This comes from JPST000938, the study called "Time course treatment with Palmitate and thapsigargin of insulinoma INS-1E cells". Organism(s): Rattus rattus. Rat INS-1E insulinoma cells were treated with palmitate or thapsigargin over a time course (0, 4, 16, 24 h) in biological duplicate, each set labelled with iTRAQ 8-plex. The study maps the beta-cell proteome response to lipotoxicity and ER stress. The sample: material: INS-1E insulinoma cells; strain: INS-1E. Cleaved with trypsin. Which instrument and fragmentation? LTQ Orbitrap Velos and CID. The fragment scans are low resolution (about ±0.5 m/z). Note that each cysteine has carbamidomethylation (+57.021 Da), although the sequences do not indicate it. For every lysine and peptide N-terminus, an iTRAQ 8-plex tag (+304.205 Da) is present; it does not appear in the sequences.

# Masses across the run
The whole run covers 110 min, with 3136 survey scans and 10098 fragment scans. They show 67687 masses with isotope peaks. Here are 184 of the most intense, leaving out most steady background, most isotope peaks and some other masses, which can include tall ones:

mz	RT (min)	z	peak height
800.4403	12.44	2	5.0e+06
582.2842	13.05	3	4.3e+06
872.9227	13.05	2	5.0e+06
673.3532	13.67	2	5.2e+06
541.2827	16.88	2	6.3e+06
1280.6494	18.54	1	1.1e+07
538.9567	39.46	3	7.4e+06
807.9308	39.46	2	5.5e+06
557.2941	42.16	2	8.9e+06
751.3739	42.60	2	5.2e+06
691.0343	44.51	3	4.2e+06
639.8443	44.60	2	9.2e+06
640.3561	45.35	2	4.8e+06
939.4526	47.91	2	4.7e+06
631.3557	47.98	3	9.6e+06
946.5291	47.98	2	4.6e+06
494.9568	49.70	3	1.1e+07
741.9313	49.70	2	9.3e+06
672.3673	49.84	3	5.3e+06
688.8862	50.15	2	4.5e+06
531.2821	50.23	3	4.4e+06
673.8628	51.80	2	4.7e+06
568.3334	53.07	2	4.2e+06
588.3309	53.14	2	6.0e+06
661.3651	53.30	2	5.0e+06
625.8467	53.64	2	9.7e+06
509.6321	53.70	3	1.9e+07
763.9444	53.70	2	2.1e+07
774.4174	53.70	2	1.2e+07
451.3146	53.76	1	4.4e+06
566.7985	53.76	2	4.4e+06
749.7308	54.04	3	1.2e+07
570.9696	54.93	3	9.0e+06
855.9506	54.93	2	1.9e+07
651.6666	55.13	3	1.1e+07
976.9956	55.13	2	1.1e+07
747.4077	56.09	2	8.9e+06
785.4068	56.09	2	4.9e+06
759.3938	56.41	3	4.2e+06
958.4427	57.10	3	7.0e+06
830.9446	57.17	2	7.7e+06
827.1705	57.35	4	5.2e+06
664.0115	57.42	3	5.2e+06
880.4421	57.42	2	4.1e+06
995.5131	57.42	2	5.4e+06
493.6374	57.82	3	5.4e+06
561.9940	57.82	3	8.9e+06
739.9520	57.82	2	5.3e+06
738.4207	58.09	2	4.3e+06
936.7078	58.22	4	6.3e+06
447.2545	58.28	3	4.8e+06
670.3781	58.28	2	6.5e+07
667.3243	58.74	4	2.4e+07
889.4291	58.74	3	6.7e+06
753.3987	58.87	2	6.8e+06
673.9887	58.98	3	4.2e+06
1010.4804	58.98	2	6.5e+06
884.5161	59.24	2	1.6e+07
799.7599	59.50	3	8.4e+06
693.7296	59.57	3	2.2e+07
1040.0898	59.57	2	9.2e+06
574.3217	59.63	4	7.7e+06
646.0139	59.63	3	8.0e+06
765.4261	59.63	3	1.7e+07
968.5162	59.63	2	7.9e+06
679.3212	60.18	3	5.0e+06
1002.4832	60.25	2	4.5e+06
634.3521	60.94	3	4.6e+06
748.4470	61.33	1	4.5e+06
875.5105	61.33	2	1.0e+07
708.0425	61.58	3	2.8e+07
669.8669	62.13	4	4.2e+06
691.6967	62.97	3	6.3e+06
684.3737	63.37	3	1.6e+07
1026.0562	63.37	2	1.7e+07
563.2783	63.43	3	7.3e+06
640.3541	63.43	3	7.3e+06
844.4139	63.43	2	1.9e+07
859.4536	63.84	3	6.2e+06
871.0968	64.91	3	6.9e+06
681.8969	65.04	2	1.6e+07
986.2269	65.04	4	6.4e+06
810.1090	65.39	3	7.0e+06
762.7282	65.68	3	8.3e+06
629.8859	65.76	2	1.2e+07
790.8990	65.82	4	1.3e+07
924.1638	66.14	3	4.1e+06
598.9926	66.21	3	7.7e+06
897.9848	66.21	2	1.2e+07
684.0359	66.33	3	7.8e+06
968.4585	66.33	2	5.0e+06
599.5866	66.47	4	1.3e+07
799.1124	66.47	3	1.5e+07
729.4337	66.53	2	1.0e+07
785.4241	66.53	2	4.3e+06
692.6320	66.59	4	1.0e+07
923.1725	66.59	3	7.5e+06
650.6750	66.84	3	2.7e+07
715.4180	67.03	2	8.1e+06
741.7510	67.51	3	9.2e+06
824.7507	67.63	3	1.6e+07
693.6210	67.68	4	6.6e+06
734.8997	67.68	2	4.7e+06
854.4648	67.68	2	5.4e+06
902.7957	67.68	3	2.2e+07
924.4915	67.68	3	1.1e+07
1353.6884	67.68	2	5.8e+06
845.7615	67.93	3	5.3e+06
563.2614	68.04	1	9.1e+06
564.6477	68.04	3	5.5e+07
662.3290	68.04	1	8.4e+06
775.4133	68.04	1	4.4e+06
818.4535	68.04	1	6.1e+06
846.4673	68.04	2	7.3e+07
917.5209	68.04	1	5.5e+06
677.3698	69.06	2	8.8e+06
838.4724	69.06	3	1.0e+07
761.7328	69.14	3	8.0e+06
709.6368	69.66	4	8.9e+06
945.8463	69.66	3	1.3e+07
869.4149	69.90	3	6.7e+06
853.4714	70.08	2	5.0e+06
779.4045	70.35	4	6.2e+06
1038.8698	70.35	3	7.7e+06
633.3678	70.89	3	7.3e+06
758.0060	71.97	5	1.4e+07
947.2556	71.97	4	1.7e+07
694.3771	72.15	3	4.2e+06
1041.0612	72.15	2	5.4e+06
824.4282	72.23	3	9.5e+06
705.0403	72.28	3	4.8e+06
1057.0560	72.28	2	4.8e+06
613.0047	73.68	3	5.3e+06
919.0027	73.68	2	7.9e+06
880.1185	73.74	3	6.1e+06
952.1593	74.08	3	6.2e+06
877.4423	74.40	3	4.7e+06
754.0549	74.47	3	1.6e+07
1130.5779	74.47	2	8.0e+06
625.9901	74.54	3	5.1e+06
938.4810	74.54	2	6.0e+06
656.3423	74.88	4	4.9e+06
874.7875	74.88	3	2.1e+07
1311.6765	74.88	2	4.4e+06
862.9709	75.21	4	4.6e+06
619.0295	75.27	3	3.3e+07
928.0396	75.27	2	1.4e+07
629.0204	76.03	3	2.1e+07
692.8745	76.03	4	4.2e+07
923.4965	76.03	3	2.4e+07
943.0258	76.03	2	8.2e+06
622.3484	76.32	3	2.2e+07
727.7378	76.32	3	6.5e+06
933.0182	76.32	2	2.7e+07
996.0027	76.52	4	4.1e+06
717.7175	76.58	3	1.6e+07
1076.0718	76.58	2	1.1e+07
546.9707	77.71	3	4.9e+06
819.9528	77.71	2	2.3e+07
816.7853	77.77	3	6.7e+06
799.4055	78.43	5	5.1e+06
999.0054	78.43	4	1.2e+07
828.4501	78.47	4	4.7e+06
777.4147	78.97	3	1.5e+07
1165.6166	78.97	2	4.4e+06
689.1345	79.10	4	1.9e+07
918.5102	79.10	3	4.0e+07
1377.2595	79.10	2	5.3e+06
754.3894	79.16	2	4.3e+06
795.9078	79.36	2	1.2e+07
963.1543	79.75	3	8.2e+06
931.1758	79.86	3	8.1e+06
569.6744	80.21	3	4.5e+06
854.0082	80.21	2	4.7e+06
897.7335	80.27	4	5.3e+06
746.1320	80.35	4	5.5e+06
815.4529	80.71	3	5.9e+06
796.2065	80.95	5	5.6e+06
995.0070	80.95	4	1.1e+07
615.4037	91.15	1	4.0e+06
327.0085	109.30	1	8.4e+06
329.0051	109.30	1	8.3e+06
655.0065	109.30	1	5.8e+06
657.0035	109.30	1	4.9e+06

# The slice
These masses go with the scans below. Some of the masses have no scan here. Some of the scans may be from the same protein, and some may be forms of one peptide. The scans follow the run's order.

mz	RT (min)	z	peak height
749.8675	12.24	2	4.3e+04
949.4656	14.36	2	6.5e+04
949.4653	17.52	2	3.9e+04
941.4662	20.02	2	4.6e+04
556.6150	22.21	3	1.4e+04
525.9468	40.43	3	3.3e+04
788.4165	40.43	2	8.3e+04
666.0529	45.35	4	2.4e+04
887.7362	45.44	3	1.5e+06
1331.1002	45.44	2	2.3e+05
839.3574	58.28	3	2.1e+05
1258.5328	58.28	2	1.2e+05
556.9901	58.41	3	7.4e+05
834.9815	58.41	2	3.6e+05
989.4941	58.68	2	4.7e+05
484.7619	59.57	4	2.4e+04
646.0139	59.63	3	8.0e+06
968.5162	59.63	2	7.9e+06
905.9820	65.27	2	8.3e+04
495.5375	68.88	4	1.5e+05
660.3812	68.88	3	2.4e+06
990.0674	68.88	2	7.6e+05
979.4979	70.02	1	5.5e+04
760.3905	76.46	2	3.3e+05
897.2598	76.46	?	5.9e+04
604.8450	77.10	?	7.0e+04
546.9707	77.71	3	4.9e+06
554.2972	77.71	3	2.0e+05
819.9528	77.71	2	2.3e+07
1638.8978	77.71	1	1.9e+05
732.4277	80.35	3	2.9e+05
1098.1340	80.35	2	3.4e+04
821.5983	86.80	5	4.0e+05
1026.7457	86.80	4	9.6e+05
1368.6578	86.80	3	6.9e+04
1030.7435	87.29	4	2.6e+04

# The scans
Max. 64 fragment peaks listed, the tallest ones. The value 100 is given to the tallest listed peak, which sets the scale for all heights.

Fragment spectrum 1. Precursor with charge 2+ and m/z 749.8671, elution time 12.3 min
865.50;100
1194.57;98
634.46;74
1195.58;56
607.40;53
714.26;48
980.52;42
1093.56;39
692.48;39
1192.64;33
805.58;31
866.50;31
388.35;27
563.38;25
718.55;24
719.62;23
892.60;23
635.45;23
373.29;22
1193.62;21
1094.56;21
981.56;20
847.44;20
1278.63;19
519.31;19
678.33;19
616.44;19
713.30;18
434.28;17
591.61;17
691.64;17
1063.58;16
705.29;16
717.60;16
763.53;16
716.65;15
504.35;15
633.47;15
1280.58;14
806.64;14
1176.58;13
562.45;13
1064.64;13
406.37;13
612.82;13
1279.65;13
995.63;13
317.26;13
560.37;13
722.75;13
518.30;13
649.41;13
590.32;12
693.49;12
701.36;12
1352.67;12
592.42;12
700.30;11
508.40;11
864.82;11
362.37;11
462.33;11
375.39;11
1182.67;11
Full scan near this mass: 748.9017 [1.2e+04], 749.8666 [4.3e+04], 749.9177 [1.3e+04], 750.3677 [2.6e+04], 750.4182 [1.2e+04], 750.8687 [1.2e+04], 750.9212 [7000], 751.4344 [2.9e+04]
Shortlist:
#1 TLDEEGNSSSR (prob. 0.99)
Protein: Centrosomal protein of 57 kDa (Cep57, B4F7A7, Rattus norvegicus)
Peak labels: 607.40: y6, 865.50: y8, 980.52: y9, 1093.56: y10, 406.37: b1, 519.31: b2, 634.46: b3, 763.53: b4, 892.60: b5, 1063.58: b7, 590.32: y6-17, 847.44: y8-18, 616.44: b3-18, 635.45: b3 isotope, 866.50: y8 isotope, 981.56: y9 isotope, 1064.64: b7 isotope, 1094.56: y10 isotope

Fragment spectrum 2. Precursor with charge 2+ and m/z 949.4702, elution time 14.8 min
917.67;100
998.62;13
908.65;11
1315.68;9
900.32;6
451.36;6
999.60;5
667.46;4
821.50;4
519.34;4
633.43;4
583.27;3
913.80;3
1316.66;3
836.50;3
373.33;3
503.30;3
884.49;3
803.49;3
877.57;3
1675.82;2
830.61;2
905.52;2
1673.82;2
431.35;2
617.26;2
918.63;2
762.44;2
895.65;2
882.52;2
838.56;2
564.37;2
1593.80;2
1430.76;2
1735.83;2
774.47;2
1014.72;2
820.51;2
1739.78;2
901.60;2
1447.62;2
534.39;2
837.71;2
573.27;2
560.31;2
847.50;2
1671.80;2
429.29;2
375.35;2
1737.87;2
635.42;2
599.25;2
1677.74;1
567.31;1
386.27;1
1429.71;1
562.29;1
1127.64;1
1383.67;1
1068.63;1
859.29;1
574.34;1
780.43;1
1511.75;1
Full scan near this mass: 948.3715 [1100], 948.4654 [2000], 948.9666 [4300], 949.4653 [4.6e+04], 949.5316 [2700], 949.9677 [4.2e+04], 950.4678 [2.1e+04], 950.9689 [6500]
Shortlist:
#1 M[Dioxidation]DSTEPAYSEK (prob. 0.90)
Protein: Elongation factor 1-alpha 2 (Eef1a2, P62632, Rattus norvegicus)
Peak labels: 451.36: y1, 667.46: y3, 830.61: y4, 998.62: y6, 1315.68: y9, 583.27: b2, 900.32: b5, 1447.62: b10, 884.49: y5-17, 882.52: b5-18, 999.60: y6 isotope, 1316.66: y9 isotope

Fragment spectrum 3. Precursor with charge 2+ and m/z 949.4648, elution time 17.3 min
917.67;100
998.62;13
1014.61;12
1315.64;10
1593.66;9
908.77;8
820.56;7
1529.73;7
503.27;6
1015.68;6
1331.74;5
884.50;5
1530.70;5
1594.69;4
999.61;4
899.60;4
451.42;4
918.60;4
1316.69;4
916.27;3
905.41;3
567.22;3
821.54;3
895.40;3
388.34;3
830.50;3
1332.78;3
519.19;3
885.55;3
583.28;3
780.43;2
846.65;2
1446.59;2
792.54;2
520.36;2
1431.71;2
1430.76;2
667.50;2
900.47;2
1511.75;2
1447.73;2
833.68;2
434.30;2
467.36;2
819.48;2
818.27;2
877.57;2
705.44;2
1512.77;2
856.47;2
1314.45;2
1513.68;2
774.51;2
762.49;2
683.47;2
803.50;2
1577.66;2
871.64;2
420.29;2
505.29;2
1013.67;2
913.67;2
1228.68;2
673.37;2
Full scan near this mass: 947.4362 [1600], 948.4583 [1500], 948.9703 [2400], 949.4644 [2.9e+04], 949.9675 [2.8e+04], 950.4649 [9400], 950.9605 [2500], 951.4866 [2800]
Shortlist: no peptide assigned

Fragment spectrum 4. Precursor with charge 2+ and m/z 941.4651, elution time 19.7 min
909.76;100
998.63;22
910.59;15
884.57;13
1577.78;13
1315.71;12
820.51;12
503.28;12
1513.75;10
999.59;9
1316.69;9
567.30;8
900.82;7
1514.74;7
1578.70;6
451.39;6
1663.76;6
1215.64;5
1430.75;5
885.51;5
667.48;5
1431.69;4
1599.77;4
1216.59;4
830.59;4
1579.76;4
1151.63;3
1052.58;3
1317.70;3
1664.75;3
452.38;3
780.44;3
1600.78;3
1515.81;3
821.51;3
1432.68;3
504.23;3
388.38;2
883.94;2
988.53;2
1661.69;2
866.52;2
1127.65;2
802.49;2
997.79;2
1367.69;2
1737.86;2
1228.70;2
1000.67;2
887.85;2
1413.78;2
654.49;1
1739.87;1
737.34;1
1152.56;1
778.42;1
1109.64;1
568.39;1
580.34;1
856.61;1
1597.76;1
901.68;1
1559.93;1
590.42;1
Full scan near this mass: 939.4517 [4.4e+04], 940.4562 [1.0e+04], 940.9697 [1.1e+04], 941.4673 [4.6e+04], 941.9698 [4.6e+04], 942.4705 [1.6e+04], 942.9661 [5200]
Relative to scan 2, this peptide measures about 16.01 Da lighter. Recurring here: scan 2's y1, y3, y4, y6 and y9. Moved by the same mass: that scan's b2 to 567.30, b10 to 1431.69.
Shortlist:
#1 M[Oxidation]DSTEPAYSEK (prob. 0.90)
Protein: Elongation factor 1-alpha 2 (Eef1a2, P62632, Rattus norvegicus)
Peak labels: 451.39: y1, 667.48: y3, 830.59: y4, 998.63: y6, 1127.65: y7, 1315.71: y9, 1430.75: y10, 567.30: b2, 1052.58: b7, 1215.64: b8, 1431.69: b10, 1109.64: y7-18, 866.52: b5-18, 884.57: y5-17 or b5, 568.39: b2 isotope, 999.59: y6 isotope, 1216.59: b8 isotope, 1316.69: y9 isotope, 1432.68: b10 isotope

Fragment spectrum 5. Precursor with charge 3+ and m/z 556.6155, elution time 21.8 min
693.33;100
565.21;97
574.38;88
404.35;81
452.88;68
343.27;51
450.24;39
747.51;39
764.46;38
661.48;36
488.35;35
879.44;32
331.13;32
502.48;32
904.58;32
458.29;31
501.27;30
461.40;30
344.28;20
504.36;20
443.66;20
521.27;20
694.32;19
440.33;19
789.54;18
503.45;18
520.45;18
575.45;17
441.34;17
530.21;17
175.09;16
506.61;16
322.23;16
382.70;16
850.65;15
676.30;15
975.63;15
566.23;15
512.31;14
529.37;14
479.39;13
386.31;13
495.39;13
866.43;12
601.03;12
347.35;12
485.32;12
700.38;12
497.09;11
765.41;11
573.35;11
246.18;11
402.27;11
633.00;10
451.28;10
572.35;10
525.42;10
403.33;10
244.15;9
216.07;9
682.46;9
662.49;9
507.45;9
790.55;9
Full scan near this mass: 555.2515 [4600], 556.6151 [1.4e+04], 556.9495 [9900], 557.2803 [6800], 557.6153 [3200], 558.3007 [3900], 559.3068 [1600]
Shortlist:
#1 VGLSQDAQDQM[Oxidation]R (prob. 0.99)
Protein: non-specific serine/threonine protein kinase (Lats1, F1M2K4, Rattus norvegicus)
Peak labels: 175.09: y1, 322.23: y2, 450.24: y3, 565.21: y4, 693.33: y5, 347.35: y5^2+, 764.46: y6, 382.70: y6^2+, 879.44: y7, 440.33: y7^2+, 504.36: y8^2+, 633.00: y11^2+, 404.35: b1, 461.40: b2, 574.38: b3, 661.48: b4, 789.54: b5, 904.58: b6, 452.88: b6^2+, 975.63: b7, 488.35: b7^2+, 747.51: b11^2+, 676.30: y5-17, 479.39: b7-18^2+, 601.03: b9-18^2+, 451.28: y3 isotope, 566.23: y4 isotope, 575.45: b3 isotope, 662.49: b4 isotope, 694.32: y5 isotope, 765.41: y6 isotope, 790.55: b5 isotope

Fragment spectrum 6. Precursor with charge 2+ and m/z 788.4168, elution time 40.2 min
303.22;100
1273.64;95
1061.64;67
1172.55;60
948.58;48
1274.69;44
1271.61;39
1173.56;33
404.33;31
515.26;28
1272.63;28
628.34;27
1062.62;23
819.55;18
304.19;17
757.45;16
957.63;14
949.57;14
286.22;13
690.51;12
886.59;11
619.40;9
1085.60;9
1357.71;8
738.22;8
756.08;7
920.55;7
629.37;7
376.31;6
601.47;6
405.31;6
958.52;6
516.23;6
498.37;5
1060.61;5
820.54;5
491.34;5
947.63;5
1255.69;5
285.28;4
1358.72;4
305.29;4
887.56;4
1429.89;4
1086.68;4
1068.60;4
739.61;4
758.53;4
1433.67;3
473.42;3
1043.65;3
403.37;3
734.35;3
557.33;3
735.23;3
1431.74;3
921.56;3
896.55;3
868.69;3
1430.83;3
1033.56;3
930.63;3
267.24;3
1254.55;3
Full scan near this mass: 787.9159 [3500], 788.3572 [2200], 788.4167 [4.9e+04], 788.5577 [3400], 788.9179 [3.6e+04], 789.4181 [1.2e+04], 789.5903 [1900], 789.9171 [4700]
Shortlist:
#1 VSQAEEIPDQR (prob. 0.99)
Protein: Calmodulin-regulated spectrin-associated protein 1 (Camsap1, D3Z8E6, Rattus norvegicus)
Peak labels: 303.22: y2, 515.26: y4, 628.34: y5, 757.45: y6, 886.59: y7, 957.63: y8, 1085.60: y9, 1172.55: y10, 404.33: b1, 491.34: b2, 619.40: b3, 690.51: b4, 819.55: b5, 948.58: b6, 1061.64: b7, 1273.64: b9, 285.28: y2-18, 286.22: y2-17, 498.37: y4-17, 1068.60: y9-17, 473.42: b2-18, 601.47: b3-18, 930.63: b6-18, 1043.65: b7-18, 1255.69: b9-18, 376.31: a1, 920.55: a6, 405.31: b1 isotope, 516.23: y4 isotope, 629.37: y5 isotope, 758.53: y6 isotope, 820.54: b5 isotope, 887.56: y7 isotope, 949.57: b6 isotope, 958.52: y8 isotope, 1062.62: b7 isotope, 1086.68: y9 isotope, 1173.56: y10 isotope, 1274.69: b9 isotope

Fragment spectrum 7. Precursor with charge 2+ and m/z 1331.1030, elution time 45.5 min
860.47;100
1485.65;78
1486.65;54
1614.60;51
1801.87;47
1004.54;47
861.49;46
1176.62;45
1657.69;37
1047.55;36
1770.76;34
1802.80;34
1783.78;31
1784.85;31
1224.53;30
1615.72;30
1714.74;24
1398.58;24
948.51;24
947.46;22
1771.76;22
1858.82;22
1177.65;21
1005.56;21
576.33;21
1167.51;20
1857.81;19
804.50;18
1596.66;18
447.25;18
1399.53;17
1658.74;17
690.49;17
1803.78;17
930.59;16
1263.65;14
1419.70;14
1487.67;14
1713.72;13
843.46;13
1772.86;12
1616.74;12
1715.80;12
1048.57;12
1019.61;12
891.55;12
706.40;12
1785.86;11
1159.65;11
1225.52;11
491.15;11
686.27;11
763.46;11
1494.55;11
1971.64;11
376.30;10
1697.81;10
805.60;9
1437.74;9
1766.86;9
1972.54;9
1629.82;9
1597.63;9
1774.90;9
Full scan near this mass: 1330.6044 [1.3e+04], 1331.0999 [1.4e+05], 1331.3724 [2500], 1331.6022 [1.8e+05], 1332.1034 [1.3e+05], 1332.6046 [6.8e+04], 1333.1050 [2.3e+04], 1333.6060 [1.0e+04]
Shortlist:
#1 AAENNSGVESSSGYGSPGPTW[Dioxidation]DR (prob. 0.85)
Protein: ATP-dependent RNA helicase A (Dhx9, A0A8I6ABZ7, Rattus norvegicus)
Peak labels: 706.40: y5, 763.46: y6, 860.47: y7, 947.46: y8, 1004.54: y9, 1167.51: y10, 1224.53: y11, 1398.58: y13, 1485.65: y14, 1614.60: y15, 1713.72: y16, 1770.76: y17, 1857.81: y18, 376.30: b1, 447.25: b2, 576.33: b3, 690.49: b4, 804.50: b5, 891.55: b6, 948.51: b7, 1047.55: b8, 1176.62: b9, 1263.65: b10, 1437.74: b12, 1657.69: b14, 1714.74: b15, 1801.87: b16, 491.15: y3-17, 843.46: y7-17, 1596.66: y15-18, 1159.65: b9-17, 1419.70: b12-18, 1697.81: b15-17, 1783.78: b16-18, 1019.61: a8, 1629.82: a14, 805.60: b5 isotope, 861.49: y7 isotope, 1005.56: y9 isotope, 1048.57: b8 isotope, 1177.65: b9 isotope, 1225.52: y11 isotope, 1399.53: y13 isotope, 1486.65: y14 isotope, 1615.72: y15 isotope, 1658.74: b14 isotope, 1715.80: b15 isotope, 1771.76: y17 isotope, 1784.85: b16-18 isotope, 1802.80: b16 isotope, 1858.82: y18 isotope

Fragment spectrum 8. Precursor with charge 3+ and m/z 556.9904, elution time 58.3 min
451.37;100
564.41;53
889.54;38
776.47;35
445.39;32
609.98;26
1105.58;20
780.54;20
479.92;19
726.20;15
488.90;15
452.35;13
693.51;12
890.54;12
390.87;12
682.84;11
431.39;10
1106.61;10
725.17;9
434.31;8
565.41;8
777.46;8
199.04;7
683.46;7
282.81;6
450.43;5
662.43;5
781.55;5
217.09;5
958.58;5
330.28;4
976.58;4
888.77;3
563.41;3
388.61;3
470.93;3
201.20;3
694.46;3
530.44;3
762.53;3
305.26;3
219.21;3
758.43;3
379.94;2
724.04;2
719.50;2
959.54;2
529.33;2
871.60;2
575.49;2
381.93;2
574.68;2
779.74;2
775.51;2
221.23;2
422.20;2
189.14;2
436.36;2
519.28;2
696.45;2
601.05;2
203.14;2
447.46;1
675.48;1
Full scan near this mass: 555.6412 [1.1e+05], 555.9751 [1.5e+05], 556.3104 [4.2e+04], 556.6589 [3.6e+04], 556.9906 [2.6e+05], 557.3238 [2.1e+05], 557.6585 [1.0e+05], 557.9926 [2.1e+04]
Shortlist:
#1 ELDGGISELK (prob. 0.99)
Protein: Spectrin repeat containing nuclear envelope protein 1 (Syne1, A0ABK0LEP2, Rattus norvegicus)
Peak labels: 451.37: y1, 564.41: y2, 282.81: y2^2+, 693.51: y3, 780.54: y4, 390.87: y4^2+, 434.31: b1, 662.43: b3, 719.50: b4, 776.47: b5, 889.54: b6, 445.39: b6^2+, 976.58: b7, 488.90: b7^2+, 1105.58: b8, 609.98: b9^2+, 762.53: y4-18, 529.33: b2-18, 758.43: b5-18, 379.94: b5-18^2+, 871.60: b6-18, 958.58: b7-18, 479.92: b7-18^2+, 452.35: y1 isotope, 565.41: y2 isotope, 694.46: y3 isotope, 777.46: b5 isotope, 781.55: y4 isotope, 890.54: b6 isotope, 959.54: b7-18 isotope, 1106.61: b8 isotope

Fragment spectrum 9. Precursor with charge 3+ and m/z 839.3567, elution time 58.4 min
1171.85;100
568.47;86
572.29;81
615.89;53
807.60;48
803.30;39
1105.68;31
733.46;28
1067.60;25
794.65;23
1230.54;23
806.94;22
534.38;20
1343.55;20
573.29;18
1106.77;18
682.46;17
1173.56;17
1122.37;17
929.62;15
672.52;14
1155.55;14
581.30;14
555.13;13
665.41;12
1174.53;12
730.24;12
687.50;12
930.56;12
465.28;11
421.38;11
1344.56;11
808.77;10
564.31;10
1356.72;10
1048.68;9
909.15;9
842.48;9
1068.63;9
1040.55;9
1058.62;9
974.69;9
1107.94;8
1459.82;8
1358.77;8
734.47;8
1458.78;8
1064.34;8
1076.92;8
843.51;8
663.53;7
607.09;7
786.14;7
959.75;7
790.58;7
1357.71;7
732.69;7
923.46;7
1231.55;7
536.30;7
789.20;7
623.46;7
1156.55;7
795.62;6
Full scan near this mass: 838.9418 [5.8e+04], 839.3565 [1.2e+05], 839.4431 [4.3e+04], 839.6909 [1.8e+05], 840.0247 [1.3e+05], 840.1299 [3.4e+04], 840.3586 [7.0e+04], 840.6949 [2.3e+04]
Shortlist:
#1 CAECNQYLDESCTCFVR (prob. 0.99)
Protein: Insulin gene enhancer protein ISL-1 (Isl1, P61374, Rattus norvegicus)
Peak labels: 421.38: y3, 581.30: y4, 682.46: y5, 842.48: y6, 929.62: y7, 1058.62: y8, 1173.56: y9, 465.28: b1, 536.30: b2, 665.41: b3, 1067.60: b6, 1230.54: b7, 615.89: b7^2+, 1343.55: b8, 672.52: b8^2+, 1458.78: b9, 730.24: b9^2+, 794.65: b10^2+, 1048.68: b14^2+, 1122.37: b15^2+, 1171.85: b16^2+, 564.31: y4-17, 663.53: b8-18^2+, 909.15: b12-18^2+, 959.75: b13-18^2+, 930.56: y7 isotope, 1068.63: b6 isotope, 1174.53: y9 isotope, 1231.55: b7 isotope, 1344.56: b8 isotope, 1459.82: b9 isotope

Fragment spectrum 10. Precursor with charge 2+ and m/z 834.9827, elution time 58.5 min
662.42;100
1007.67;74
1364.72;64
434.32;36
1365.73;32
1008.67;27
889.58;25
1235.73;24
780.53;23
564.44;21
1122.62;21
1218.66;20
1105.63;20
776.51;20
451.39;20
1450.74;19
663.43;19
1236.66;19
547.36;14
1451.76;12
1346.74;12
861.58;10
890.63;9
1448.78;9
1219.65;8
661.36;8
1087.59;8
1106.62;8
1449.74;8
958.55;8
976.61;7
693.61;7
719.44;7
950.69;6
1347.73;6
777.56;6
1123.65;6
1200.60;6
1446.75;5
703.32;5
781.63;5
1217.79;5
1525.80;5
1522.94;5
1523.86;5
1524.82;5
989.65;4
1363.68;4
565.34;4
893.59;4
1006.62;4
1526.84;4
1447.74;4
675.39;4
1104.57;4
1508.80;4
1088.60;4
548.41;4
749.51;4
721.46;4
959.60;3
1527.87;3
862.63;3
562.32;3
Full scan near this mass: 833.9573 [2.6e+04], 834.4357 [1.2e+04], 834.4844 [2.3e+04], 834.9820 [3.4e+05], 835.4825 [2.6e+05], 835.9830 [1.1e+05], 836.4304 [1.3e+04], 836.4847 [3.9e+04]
Same neutral mass as scan 8, at another charge and at about the same time. Shared peaks include scan 8's b5, b6, b7, b8, y1, y2, y3 and y4.
Shortlist:
#1 ELDGGISELK (prob. 0.99)
Protein: Spectrin repeat containing nuclear envelope protein 1 (Syne1, A0ABK0LEP2, Rattus norvegicus)
Peak labels: 451.39: y1, 564.44: y2, 693.61: y3, 780.53: y4, 893.59: y5, 950.69: y6, 1007.67: y7, 1122.62: y8, 1235.73: y9, 434.32: b1, 547.36: b2, 662.42: b3, 719.44: b4, 776.51: b5, 889.58: b6, 976.61: b7, 1105.63: b8, 1218.66: b9, 675.39: y3-18, 989.65: y7-18, 1217.79: y9-18, 958.55: b7-18, 1087.59: b8-18, 1200.60: b9-18, 861.58: a6, 548.41: b2 isotope, 565.34: y2 isotope, 663.43: b3 isotope, 777.56: b5 isotope, 781.63: y4 isotope, 890.63: b6 isotope, 1008.67: y7 isotope, 1106.62: b8 isotope, 1123.65: y8 isotope, 1219.65: b9 isotope, 1236.66: y9 isotope

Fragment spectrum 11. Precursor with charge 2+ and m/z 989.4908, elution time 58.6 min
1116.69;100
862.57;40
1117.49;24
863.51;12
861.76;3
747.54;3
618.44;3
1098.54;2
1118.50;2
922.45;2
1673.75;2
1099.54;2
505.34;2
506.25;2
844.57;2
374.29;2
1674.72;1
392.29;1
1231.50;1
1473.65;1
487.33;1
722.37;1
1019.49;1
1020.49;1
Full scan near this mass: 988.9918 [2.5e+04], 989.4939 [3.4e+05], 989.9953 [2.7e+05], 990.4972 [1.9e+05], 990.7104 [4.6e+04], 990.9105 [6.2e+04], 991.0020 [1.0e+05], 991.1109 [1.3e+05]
Shortlist:
#1 SILEDPPSISEGCGGR (prob. 0.99)
Protein: Integrator complex subunit 13 (Ints13, A0A8I5ZWB2, Rattus norvegicus)
Peak labels: 506.25: y5, 722.37: y7, 922.45: y9, 1019.49: y10, 1116.69: y11, 392.29: b1, 505.34: b2, 618.44: b3, 747.54: b4, 862.57: b5, 1098.54: y11-18, 487.33: b2-18, 844.57: b5-18, 863.51: b5 isotope

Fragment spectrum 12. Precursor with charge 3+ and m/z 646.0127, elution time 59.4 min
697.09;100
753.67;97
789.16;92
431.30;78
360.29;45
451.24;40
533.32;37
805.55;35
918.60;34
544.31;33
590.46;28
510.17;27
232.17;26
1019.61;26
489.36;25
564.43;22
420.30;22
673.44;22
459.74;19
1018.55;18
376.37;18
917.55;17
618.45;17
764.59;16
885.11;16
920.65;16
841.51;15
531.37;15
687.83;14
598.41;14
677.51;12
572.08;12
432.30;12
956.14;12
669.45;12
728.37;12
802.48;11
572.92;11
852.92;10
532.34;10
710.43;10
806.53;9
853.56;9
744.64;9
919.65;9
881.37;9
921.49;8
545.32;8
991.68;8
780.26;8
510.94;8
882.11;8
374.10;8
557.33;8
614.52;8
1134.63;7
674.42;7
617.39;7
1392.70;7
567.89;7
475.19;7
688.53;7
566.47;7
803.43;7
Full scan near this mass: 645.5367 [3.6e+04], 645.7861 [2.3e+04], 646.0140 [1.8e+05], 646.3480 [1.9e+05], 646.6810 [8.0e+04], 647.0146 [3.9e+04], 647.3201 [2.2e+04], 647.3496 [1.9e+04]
Shortlist:
#1 ALTSQLTDEELAQGR (prob. 0.99)
Protein: Malic enzyme (Me2, A0A0G2K502, Rattus norvegicus)
Peak labels: 232.17: y2, 360.29: y3, 431.30: y4, 544.31: y5, 673.44: y6, 802.48: y7, 917.55: y8, 1018.55: y9, 566.47: y10^2+, 376.37: b1, 489.36: b2, 590.46: b3, 677.51: b4, 805.55: b5, 918.60: b6, 1019.61: b7, 1134.63: b8, 567.89: b8^2+, 1392.70: b10, 697.09: b10^2+, 753.67: b11^2+, 789.16: b12^2+, 852.92: b13^2+, 557.33: y10-18^2+, 744.64: b11-18^2+, 510.17: y9^2+ or b7^2+, 432.30: y4 isotope, 545.32: y5 isotope, 803.43: y7 isotope, 806.53: b5 isotope, 919.65: b6 isotope

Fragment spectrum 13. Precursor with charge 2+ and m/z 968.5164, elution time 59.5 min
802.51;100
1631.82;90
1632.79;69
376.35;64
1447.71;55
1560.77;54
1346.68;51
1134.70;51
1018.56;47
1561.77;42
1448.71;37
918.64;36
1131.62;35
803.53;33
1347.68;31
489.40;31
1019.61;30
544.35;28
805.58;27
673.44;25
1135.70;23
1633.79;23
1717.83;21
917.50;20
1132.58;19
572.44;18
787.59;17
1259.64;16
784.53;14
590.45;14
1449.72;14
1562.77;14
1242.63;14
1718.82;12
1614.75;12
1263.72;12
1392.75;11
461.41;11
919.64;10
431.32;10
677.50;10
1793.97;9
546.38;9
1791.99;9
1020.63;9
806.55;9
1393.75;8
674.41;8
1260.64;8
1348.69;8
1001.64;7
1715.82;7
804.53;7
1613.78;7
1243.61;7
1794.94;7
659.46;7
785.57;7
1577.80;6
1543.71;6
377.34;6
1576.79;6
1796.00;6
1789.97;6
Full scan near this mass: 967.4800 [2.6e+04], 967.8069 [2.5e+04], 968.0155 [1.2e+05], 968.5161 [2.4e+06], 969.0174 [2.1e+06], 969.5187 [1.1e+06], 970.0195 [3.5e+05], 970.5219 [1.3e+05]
Same neutral mass as scan 12, at another charge and at about the same time. Recurring here: scan 12's b8, b10, y4, y5, y6, y7, y8 and y9.
Shortlist:
#1 ALTSQLTDEELAQGR (prob. 0.99)
Protein: Malic enzyme (Me2, A0A0G2K502, Rattus norvegicus)
Peak labels: 431.32: y4, 544.35: y5, 673.44: y6, 802.51: y7, 917.50: y8, 1018.56: y9, 1131.62: y10, 1259.64: y11, 1346.68: y12, 1447.71: y13, 1560.77: y14, 376.35: b1, 489.40: b2, 590.45: b3, 677.50: b4, 805.58: b5, 918.64: b6, 1134.70: b8, 1263.72: b9, 1392.75: b10, 1576.79: b12, 784.53: y7-18, 1242.63: y11-17, 1543.71: y14-17, 572.44: b3-18, 659.46: b4-18, 787.59: b5-18, 1001.64: b7-18, 461.41: a2, 377.34: b1 isotope, 674.41: y6 isotope, 785.57: y7-18 isotope, 803.53: y7 isotope, 806.55: b5 isotope, 919.64: b6 isotope, 1132.58: y10 isotope, 1135.70: b8 isotope, 1243.61: y11-17 isotope, 1260.64: y11 isotope, 1347.68: y12 isotope, 1393.75: b10 isotope, 1448.71: y13 isotope, 1561.77: y14 isotope, 1577.80: b12 isotope

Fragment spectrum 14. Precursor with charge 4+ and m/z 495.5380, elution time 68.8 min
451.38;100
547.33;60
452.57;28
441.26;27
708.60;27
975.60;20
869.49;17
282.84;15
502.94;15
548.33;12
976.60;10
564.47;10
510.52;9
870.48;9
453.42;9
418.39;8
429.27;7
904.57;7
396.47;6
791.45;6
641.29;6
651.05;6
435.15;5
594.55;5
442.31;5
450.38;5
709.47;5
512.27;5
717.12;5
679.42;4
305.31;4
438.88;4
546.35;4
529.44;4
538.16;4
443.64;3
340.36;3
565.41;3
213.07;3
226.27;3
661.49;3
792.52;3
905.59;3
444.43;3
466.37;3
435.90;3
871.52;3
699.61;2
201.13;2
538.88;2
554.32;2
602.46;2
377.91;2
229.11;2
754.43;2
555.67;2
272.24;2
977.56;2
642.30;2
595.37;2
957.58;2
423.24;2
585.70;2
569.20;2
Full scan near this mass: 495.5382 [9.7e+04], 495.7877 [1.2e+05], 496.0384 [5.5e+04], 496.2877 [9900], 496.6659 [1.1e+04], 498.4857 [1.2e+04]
Shortlist:
#1 LEPM[Oxidation]IAPDLDLK (prob. 0.99)
Protein: SEC23-interacting protein (Sec23ip, A6IA18, Rattus norvegicus)
Peak labels: 451.38: y1, 564.47: y2, 282.84: y2^2+, 679.42: y3, 502.94: y6^2+, 717.12: y10^2+, 418.39: b1, 547.33: b2, 791.45: b4, 904.57: b5, 975.60: b6, 708.60: b10^2+, 661.49: y3-18, 957.58: b6-18, 452.57: y1 isotope, 548.33: b2 isotope, 565.41: y2 isotope, 905.59: b5 isotope, 976.60: b6 isotope

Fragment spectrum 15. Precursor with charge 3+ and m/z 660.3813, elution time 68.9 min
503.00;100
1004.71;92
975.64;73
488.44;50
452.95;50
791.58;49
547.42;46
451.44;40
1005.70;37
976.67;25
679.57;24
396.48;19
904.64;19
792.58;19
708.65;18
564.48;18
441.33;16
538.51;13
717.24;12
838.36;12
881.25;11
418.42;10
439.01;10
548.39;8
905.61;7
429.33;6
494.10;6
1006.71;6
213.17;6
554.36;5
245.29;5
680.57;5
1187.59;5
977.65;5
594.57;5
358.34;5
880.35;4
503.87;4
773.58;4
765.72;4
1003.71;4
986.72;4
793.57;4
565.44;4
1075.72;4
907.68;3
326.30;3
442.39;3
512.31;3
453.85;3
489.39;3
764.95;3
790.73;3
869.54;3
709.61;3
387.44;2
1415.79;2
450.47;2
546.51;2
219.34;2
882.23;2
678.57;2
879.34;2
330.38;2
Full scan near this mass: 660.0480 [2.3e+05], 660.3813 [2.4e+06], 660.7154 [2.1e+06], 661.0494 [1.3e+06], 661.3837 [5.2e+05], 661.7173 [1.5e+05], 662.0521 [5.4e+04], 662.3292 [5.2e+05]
Same neutral mass as scan 14, at another charge and at about the same time. The peaks in common include that scan's b5, b6, b10^2+, y1, y2, y3, y6^2+ and y10^2+.
Shortlist:
#1 LEPM[Oxidation]IAPDLDLK (prob. 0.99)
Protein: SEC23-interacting protein (Sec23ip, A6IA18, Rattus norvegicus)
Peak labels: 451.44: y1, 564.48: y2, 679.57: y3, 792.58: y4, 907.68: y5, 1004.71: y6, 503.00: y6^2+, 1075.72: y7, 538.51: y7^2+, 717.24: y10^2+, 418.42: b1, 547.42: b2, 791.58: b4, 396.48: b4^2+, 904.64: b5, 452.95: b5^2+, 975.64: b6, 488.44: b6^2+, 1187.59: b8, 594.57: b8^2+, 1415.79: b10, 708.65: b10^2+, 764.95: b11^2+, 546.51: y2-18, 986.72: y6-18, 773.58: b4-18, 548.39: b2 isotope, 565.44: y2 isotope, 680.57: y3 isotope, 793.57: y4 isotope, 905.61: b5 isotope, 976.67: b6 isotope, 1005.70: y6 isotope

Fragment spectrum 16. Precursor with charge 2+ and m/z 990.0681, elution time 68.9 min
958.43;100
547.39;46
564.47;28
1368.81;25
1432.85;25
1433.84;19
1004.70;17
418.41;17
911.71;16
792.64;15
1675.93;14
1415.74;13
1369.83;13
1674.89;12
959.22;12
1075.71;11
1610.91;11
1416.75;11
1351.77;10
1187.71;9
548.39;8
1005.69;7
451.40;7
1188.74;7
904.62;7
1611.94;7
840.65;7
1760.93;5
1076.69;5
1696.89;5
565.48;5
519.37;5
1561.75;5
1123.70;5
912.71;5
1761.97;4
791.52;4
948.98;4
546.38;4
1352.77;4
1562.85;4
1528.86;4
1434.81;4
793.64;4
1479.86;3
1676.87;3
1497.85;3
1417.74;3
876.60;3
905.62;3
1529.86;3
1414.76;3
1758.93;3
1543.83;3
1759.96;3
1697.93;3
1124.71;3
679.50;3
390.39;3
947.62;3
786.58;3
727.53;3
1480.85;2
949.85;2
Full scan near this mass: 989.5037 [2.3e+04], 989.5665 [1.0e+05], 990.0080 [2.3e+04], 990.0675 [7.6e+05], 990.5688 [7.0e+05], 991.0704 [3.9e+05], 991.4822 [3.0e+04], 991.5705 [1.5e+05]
Same neutral mass as scan 15, at another charge and at about the same time. The peaks in common include scan 15's b8, b10, y1, y2, y3, y4, y6 and y7.
Shortlist:
#1 LEPM[Oxidation]IAPDLDLK (prob. 0.99)
Protein: SEC23-interacting protein (Sec23ip, A6IA18, Rattus norvegicus)
Peak labels: 451.40: y1, 564.47: y2, 679.50: y3, 792.64: y4, 1004.70: y6, 1075.71: y7, 1432.85: y10, 418.41: b1, 547.39: b2, 791.52: b4, 904.62: b5, 1187.71: b8, 1415.74: b10, 1528.86: b11, 546.38: y2-18, 1543.83: y11-18, 390.39: a1, 519.37: a2, 876.60: a5, 947.62: a6, 548.39: b2 isotope, 565.48: y2 isotope, 793.64: y4 isotope, 905.62: b5 isotope, 1005.69: y6 isotope, 1076.69: y7 isotope, 1416.75: b10 isotope, 1433.84: y10 isotope, 1529.86: b11 isotope

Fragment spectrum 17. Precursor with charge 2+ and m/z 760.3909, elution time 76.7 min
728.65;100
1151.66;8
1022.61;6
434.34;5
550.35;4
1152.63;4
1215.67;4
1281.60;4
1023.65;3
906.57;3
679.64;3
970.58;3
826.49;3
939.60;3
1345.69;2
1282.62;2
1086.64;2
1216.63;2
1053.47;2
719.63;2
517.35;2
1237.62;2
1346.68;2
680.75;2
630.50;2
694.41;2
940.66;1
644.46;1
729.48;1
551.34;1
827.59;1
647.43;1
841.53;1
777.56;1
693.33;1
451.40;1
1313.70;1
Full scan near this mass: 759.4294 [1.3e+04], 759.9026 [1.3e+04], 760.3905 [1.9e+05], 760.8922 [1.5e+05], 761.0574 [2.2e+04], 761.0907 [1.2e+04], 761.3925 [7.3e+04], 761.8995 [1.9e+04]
Shortlist:
#1 EM[Oxidation]LFEFIDR (prob. 0.90)
Protein: mRNA-capping enzyme (Rngtt, A6IIL7, Rattus norvegicus)
Peak labels: 550.35: y4, 826.49: y6, 939.60: y7, 1086.64: y8, 434.34: b1, 694.41: b3, 841.53: b4, 970.58: b5, 1345.69: b8, 551.34: y4 isotope, 827.59: y6 isotope, 940.66: y7 isotope, 1346.68: b8 isotope

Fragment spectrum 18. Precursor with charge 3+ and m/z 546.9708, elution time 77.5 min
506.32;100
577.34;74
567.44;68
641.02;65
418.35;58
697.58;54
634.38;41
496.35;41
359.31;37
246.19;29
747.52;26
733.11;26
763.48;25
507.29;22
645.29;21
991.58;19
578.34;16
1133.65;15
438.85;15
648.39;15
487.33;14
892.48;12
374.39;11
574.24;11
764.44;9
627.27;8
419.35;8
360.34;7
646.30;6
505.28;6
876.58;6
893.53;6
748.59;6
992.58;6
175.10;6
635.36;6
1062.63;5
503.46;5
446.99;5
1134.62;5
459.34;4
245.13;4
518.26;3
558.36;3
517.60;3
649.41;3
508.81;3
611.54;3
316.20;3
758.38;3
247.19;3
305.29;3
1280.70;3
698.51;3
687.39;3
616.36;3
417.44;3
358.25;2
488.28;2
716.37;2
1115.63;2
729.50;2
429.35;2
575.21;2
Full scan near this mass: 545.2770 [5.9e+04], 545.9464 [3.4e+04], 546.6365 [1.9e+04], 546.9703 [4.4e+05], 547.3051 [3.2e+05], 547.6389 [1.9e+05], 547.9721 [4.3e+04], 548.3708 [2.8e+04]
Shortlist:
#1 ISEIEDAAFLAR (prob. 0.99)
Protein: Erlin-2 (Erlin2, B5DEH2, Rattus norvegicus)
Peak labels: 175.10: y1, 246.19: y2, 359.31: y3, 506.32: y4, 577.34: y5, 648.39: y6, 763.48: y7, 892.48: y8, 446.99: y8^2+, 503.46: y9^2+, 611.54: y11^2+, 418.35: b1, 505.28: b2, 634.38: b3, 747.52: b4, 374.39: b4^2+, 876.58: b5, 991.58: b6, 496.35: b6^2+, 1062.63: b7, 1133.65: b8, 567.44: b8^2+, 1280.70: b9, 641.02: b9^2+, 697.58: b10^2+, 733.11: b11^2+, 616.36: b3-18, 729.50: b4-18, 1115.63: b8-18, 558.36: b8-18^2+, 487.33: b2-18 or b6-18^2+, 360.34: y3 isotope, 419.35: b1 isotope, 507.29: y4 isotope, 578.34: y5 isotope, 635.36: b3 isotope, 649.41: y6 isotope, 748.59: b4 isotope, 764.44: y7 isotope, 893.53: y8 isotope, 992.58: b6 isotope

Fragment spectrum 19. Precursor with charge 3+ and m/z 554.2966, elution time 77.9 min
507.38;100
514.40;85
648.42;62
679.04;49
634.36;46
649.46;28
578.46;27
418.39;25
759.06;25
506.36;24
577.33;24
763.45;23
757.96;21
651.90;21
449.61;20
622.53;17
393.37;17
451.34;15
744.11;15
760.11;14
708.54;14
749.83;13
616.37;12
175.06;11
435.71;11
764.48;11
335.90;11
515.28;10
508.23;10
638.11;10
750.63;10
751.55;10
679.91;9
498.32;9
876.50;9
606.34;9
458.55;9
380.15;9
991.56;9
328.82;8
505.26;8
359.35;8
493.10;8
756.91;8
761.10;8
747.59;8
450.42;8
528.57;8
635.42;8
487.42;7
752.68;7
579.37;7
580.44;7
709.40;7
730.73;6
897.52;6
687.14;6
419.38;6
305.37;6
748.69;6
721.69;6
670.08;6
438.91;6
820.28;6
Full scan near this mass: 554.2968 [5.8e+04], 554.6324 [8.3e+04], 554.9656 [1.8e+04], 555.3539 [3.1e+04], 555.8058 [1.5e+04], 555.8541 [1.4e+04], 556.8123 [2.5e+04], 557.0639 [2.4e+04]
Shortlist: no confident match

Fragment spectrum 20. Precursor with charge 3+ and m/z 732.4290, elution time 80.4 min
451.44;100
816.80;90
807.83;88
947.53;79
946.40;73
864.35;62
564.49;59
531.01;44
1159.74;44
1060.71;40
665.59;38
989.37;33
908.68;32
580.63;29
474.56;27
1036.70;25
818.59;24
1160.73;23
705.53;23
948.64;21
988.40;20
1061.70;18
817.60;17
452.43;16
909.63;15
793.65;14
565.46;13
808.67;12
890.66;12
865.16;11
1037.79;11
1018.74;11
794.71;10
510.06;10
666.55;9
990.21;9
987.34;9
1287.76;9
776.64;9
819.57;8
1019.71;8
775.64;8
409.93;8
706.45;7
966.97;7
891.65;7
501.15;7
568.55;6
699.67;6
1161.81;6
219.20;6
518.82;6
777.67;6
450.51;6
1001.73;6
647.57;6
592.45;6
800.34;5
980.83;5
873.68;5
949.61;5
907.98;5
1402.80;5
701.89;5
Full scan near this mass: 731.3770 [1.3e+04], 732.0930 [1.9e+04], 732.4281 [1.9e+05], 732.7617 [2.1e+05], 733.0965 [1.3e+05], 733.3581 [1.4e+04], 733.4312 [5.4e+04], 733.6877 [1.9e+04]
Shortlist:
#1 SEALLELVQDQTLK (prob. 0.99)
Protein: Spectrin repeat containing nuclear envelope protein 1 (Syne1, A0ABK0LEP2, Rattus norvegicus)
Peak labels: 451.44: y1, 564.49: y2, 665.59: y3, 793.65: y4, 908.68: y5, 1036.70: y6, 518.82: y6^2+, 568.55: y7^2+, 592.45: b3, 705.53: b4, 818.59: b5, 409.93: b5^2+, 947.53: b6, 474.56: b6^2+, 1060.71: b7, 531.01: b7^2+, 1159.74: b8, 580.63: b8^2+, 1287.76: b9, 1402.80: b10, 701.89: b10^2+, 816.80: b12^2+, 647.57: y3-18, 775.64: y4-18, 776.64: y4-17, 890.66: y5-18, 1018.74: y6-18, 807.83: b12-18^2+, 864.35: b13-18^2+, 452.43: y1 isotope, 565.46: y2 isotope, 666.55: y3 isotope, 706.45: b4 isotope, 777.67: y4-17 isotope, 819.57: b5 isotope, 909.63: y5 isotope, 948.64: b6 isotope, 1037.79: y6 isotope, 1061.70: b7 isotope, 1160.73: b8 isotope

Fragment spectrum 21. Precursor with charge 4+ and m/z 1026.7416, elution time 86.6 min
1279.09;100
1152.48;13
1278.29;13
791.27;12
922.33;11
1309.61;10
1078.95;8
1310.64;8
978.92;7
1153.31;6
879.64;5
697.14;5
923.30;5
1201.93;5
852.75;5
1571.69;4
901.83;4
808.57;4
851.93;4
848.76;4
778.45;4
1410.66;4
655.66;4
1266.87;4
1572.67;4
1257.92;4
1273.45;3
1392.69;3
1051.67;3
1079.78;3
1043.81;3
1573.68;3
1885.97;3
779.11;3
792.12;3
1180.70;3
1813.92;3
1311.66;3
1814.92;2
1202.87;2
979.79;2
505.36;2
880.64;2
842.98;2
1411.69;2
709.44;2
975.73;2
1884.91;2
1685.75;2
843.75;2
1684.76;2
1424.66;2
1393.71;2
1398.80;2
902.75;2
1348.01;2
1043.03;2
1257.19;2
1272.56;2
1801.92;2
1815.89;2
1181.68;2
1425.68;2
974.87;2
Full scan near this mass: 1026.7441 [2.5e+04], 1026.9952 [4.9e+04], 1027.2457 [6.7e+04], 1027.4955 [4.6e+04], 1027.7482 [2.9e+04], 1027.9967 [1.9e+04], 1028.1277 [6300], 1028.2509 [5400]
Shortlist:
#1 TVGM[Oxidation]VAGDEETYEVFAELFDPVIQERHNGYDPR (prob. 0.99)
Protein: Creatine kinase U-type, mitochondrial (Ckmt1, P25809, Rattus norvegicus)
Peak labels: 791.27: y13^2+, 922.33: y15^2+, 1078.95: y18^2+, 1152.48: y19^2+, 1201.93: y20^2+, 505.36: b2, 709.44: b4, 808.57: b5, 879.64: b6, 1051.67: b8, 1180.70: b9, 1309.61: b10, 1410.66: b11, 1801.92: b14, 1278.29: b31^3+, 1392.69: b11-18, 880.64: b6 isotope, 1181.68: b9 isotope, 1310.64: b10 isotope, 1393.71: b11-18 isotope, 1411.69: b11 isotope

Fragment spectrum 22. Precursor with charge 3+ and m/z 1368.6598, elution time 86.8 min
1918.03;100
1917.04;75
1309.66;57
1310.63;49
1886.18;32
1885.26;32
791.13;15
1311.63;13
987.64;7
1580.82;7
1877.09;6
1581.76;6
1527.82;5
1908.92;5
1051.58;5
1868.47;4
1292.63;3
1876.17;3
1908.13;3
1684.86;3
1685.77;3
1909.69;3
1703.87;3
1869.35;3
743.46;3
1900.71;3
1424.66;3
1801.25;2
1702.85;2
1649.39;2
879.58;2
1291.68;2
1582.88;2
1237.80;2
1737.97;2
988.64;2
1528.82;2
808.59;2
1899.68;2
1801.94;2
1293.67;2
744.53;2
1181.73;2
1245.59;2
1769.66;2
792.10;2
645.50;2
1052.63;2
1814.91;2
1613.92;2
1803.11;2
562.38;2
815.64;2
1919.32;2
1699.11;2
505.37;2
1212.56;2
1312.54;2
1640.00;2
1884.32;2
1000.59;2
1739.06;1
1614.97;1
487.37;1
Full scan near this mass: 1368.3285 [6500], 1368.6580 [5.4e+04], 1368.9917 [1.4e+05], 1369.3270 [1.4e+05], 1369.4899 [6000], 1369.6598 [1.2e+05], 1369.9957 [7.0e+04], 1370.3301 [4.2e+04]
Same neutral mass as scan 21, at another charge and at about the same time. The peaks in common include that scan's b5, b6, b8, b10, b14 and y13^2+.
Shortlist:
#1 TVGM[Oxidation]VAGDEETYEVFAELFDPVIQERHNGYDPR (prob. 0.90)
Protein: Creatine kinase U-type, mitochondrial (Ckmt1, P25809, Rattus norvegicus)
Peak labels: 1580.82: y13, 791.13: y13^2+, 808.59: b5, 879.58: b6, 1051.58: b8, 1309.66: b10, 1702.85: b13, 1801.94: b14, 1917.04: b31^2+, 1291.68: b10-18, 1684.86: b13-18, 1908.13: b31-18^2+, 1052.63: b8 isotope, 1310.63: b10 isotope, 1581.76: y13 isotope, 1685.77: b13-18 isotope, 1703.87: b13 isotope, 1803.11: b14 isotope

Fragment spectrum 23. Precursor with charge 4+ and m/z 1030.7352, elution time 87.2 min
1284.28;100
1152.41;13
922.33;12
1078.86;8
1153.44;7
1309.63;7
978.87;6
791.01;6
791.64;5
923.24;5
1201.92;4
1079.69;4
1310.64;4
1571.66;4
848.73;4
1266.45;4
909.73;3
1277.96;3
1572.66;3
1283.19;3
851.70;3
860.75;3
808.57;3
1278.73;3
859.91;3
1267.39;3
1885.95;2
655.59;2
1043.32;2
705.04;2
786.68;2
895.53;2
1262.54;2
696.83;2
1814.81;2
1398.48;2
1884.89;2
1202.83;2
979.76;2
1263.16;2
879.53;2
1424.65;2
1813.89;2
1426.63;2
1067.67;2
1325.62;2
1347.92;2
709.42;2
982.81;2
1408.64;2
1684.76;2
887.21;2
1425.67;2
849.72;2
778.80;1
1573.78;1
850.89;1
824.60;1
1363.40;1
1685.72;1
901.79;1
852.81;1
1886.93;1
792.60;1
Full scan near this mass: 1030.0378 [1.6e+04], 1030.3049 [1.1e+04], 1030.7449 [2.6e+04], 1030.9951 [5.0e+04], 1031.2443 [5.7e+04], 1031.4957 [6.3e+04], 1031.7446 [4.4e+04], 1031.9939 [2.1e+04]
Shortlist:
#1 TVGM[Dioxidation]VAGDEETYEVFAELFDPVIQERHNGYDPR (prob. 0.35)
Protein: Creatine kinase U-type, mitochondrial (Ckmt1, P25809, Rattus norvegicus), if the peptide is right
Peak labels: 791.01: y13^2+, 922.33: y15^2+, 1043.32: y17^2+, 1078.86: y18^2+, 1152.41: y19^2+, 1201.92: y20^2+, 1266.45: y21^2+, 895.53: b6, 1571.66: b12-18, 1572.66: b12-18 isotope

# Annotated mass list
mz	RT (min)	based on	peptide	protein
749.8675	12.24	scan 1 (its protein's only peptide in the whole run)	TLDEEGNSSSR	Cep57 (rests on one peptide)
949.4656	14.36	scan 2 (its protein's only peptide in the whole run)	M[Dioxidation]DSTEPAYSEK	Eef1a2 (rests on one peptide)
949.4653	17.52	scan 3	unknown	-
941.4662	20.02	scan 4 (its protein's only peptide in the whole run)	M[Oxidation]DSTEPAYSEK	Eef1a2 (rests on one peptide)
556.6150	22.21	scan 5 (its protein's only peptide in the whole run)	VGLSQDAQDQM[Oxidation]R	Lats1 (rests on one peptide)
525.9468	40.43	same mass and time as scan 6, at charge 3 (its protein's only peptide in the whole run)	VSQAEEIPDQR	Camsap1 (rests on one peptide)
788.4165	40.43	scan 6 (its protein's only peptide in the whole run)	VSQAEEIPDQR	Camsap1 (rests on one peptide)
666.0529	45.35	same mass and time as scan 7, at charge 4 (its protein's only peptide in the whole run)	AAENNSGVESSSGYGSPGPTW[Dioxidation]DR	Dhx9 (rests on one peptide)
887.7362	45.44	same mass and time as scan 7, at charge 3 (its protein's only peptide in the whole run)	AAENNSGVESSSGYGSPGPTW[Dioxidation]DR	Dhx9 (rests on one peptide)
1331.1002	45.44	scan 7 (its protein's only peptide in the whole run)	AAENNSGVESSSGYGSPGPTW[Dioxidation]DR	Dhx9 (rests on one peptide)
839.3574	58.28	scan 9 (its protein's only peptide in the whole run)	CAECNQYLDESCTCFVR	Isl1 (rests on one peptide)
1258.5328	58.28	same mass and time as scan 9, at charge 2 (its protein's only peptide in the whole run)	CAECNQYLDESCTCFVR	Isl1 (rests on one peptide)
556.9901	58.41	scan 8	ELDGGISELK	Syne1
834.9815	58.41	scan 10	ELDGGISELK	Syne1
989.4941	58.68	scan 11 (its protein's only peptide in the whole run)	SILEDPPSISEGCGGR	Ints13 (rests on one peptide)
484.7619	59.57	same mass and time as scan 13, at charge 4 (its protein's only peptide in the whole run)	ALTSQLTDEELAQGR	Me2 (rests on one peptide)
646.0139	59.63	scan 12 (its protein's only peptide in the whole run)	ALTSQLTDEELAQGR	Me2 (rests on one peptide)
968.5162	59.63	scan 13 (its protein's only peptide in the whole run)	ALTSQLTDEELAQGR	Me2 (rests on one peptide)
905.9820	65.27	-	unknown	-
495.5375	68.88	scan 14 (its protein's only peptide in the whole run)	LEPM[Oxidation]IAPDLDLK	Sec23ip (rests on one peptide)
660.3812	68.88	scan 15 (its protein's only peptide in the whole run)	LEPM[Oxidation]IAPDLDLK	Sec23ip (rests on one peptide)
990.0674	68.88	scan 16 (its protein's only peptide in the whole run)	LEPM[Oxidation]IAPDLDLK	Sec23ip (rests on one peptide)
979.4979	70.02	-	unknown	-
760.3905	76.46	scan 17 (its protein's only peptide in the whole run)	EM[Oxidation]LFEFIDR	Rngtt (rests on one peptide)
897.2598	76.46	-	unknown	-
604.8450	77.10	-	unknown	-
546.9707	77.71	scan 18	ISEIEDAAFLAR	Erlin2
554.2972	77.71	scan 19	unknown	-
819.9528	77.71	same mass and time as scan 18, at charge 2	ISEIEDAAFLAR	Erlin2
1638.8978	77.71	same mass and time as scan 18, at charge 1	ISEIEDAAFLAR	Erlin2
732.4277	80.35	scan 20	SEALLELVQDQTLK	Syne1
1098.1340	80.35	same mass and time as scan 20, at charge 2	SEALLELVQDQTLK	Syne1
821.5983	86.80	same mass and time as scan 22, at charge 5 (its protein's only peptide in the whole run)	TVGM[Oxidation]VAGDEETYEVFAELFDPVIQERHNGYDPR	Ckmt1 (rests on one peptide)
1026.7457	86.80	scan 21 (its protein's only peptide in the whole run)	TVGM[Oxidation]VAGDEETYEVFAELFDPVIQERHNGYDPR	Ckmt1 (rests on one peptide)
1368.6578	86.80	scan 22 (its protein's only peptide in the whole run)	TVGM[Oxidation]VAGDEETYEVFAELFDPVIQERHNGYDPR	Ckmt1 (rests on one peptide)
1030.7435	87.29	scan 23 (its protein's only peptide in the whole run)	TVGM[Dioxidation]VAGDEETYEVFAELFDPVIQERHNGYDPR (only a guess)	Ckmt1, if the peptide is right (rests on one peptide)

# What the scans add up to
- Scans 8, 10 and 20: 2 peptides of Spectrin repeat containing nuclear envelope protein 1 (Syne1, A0ABK0LEP2, Rattus norvegicus). These scans cover residues 3868-3881 and 6538-6547 of its 8820 residues.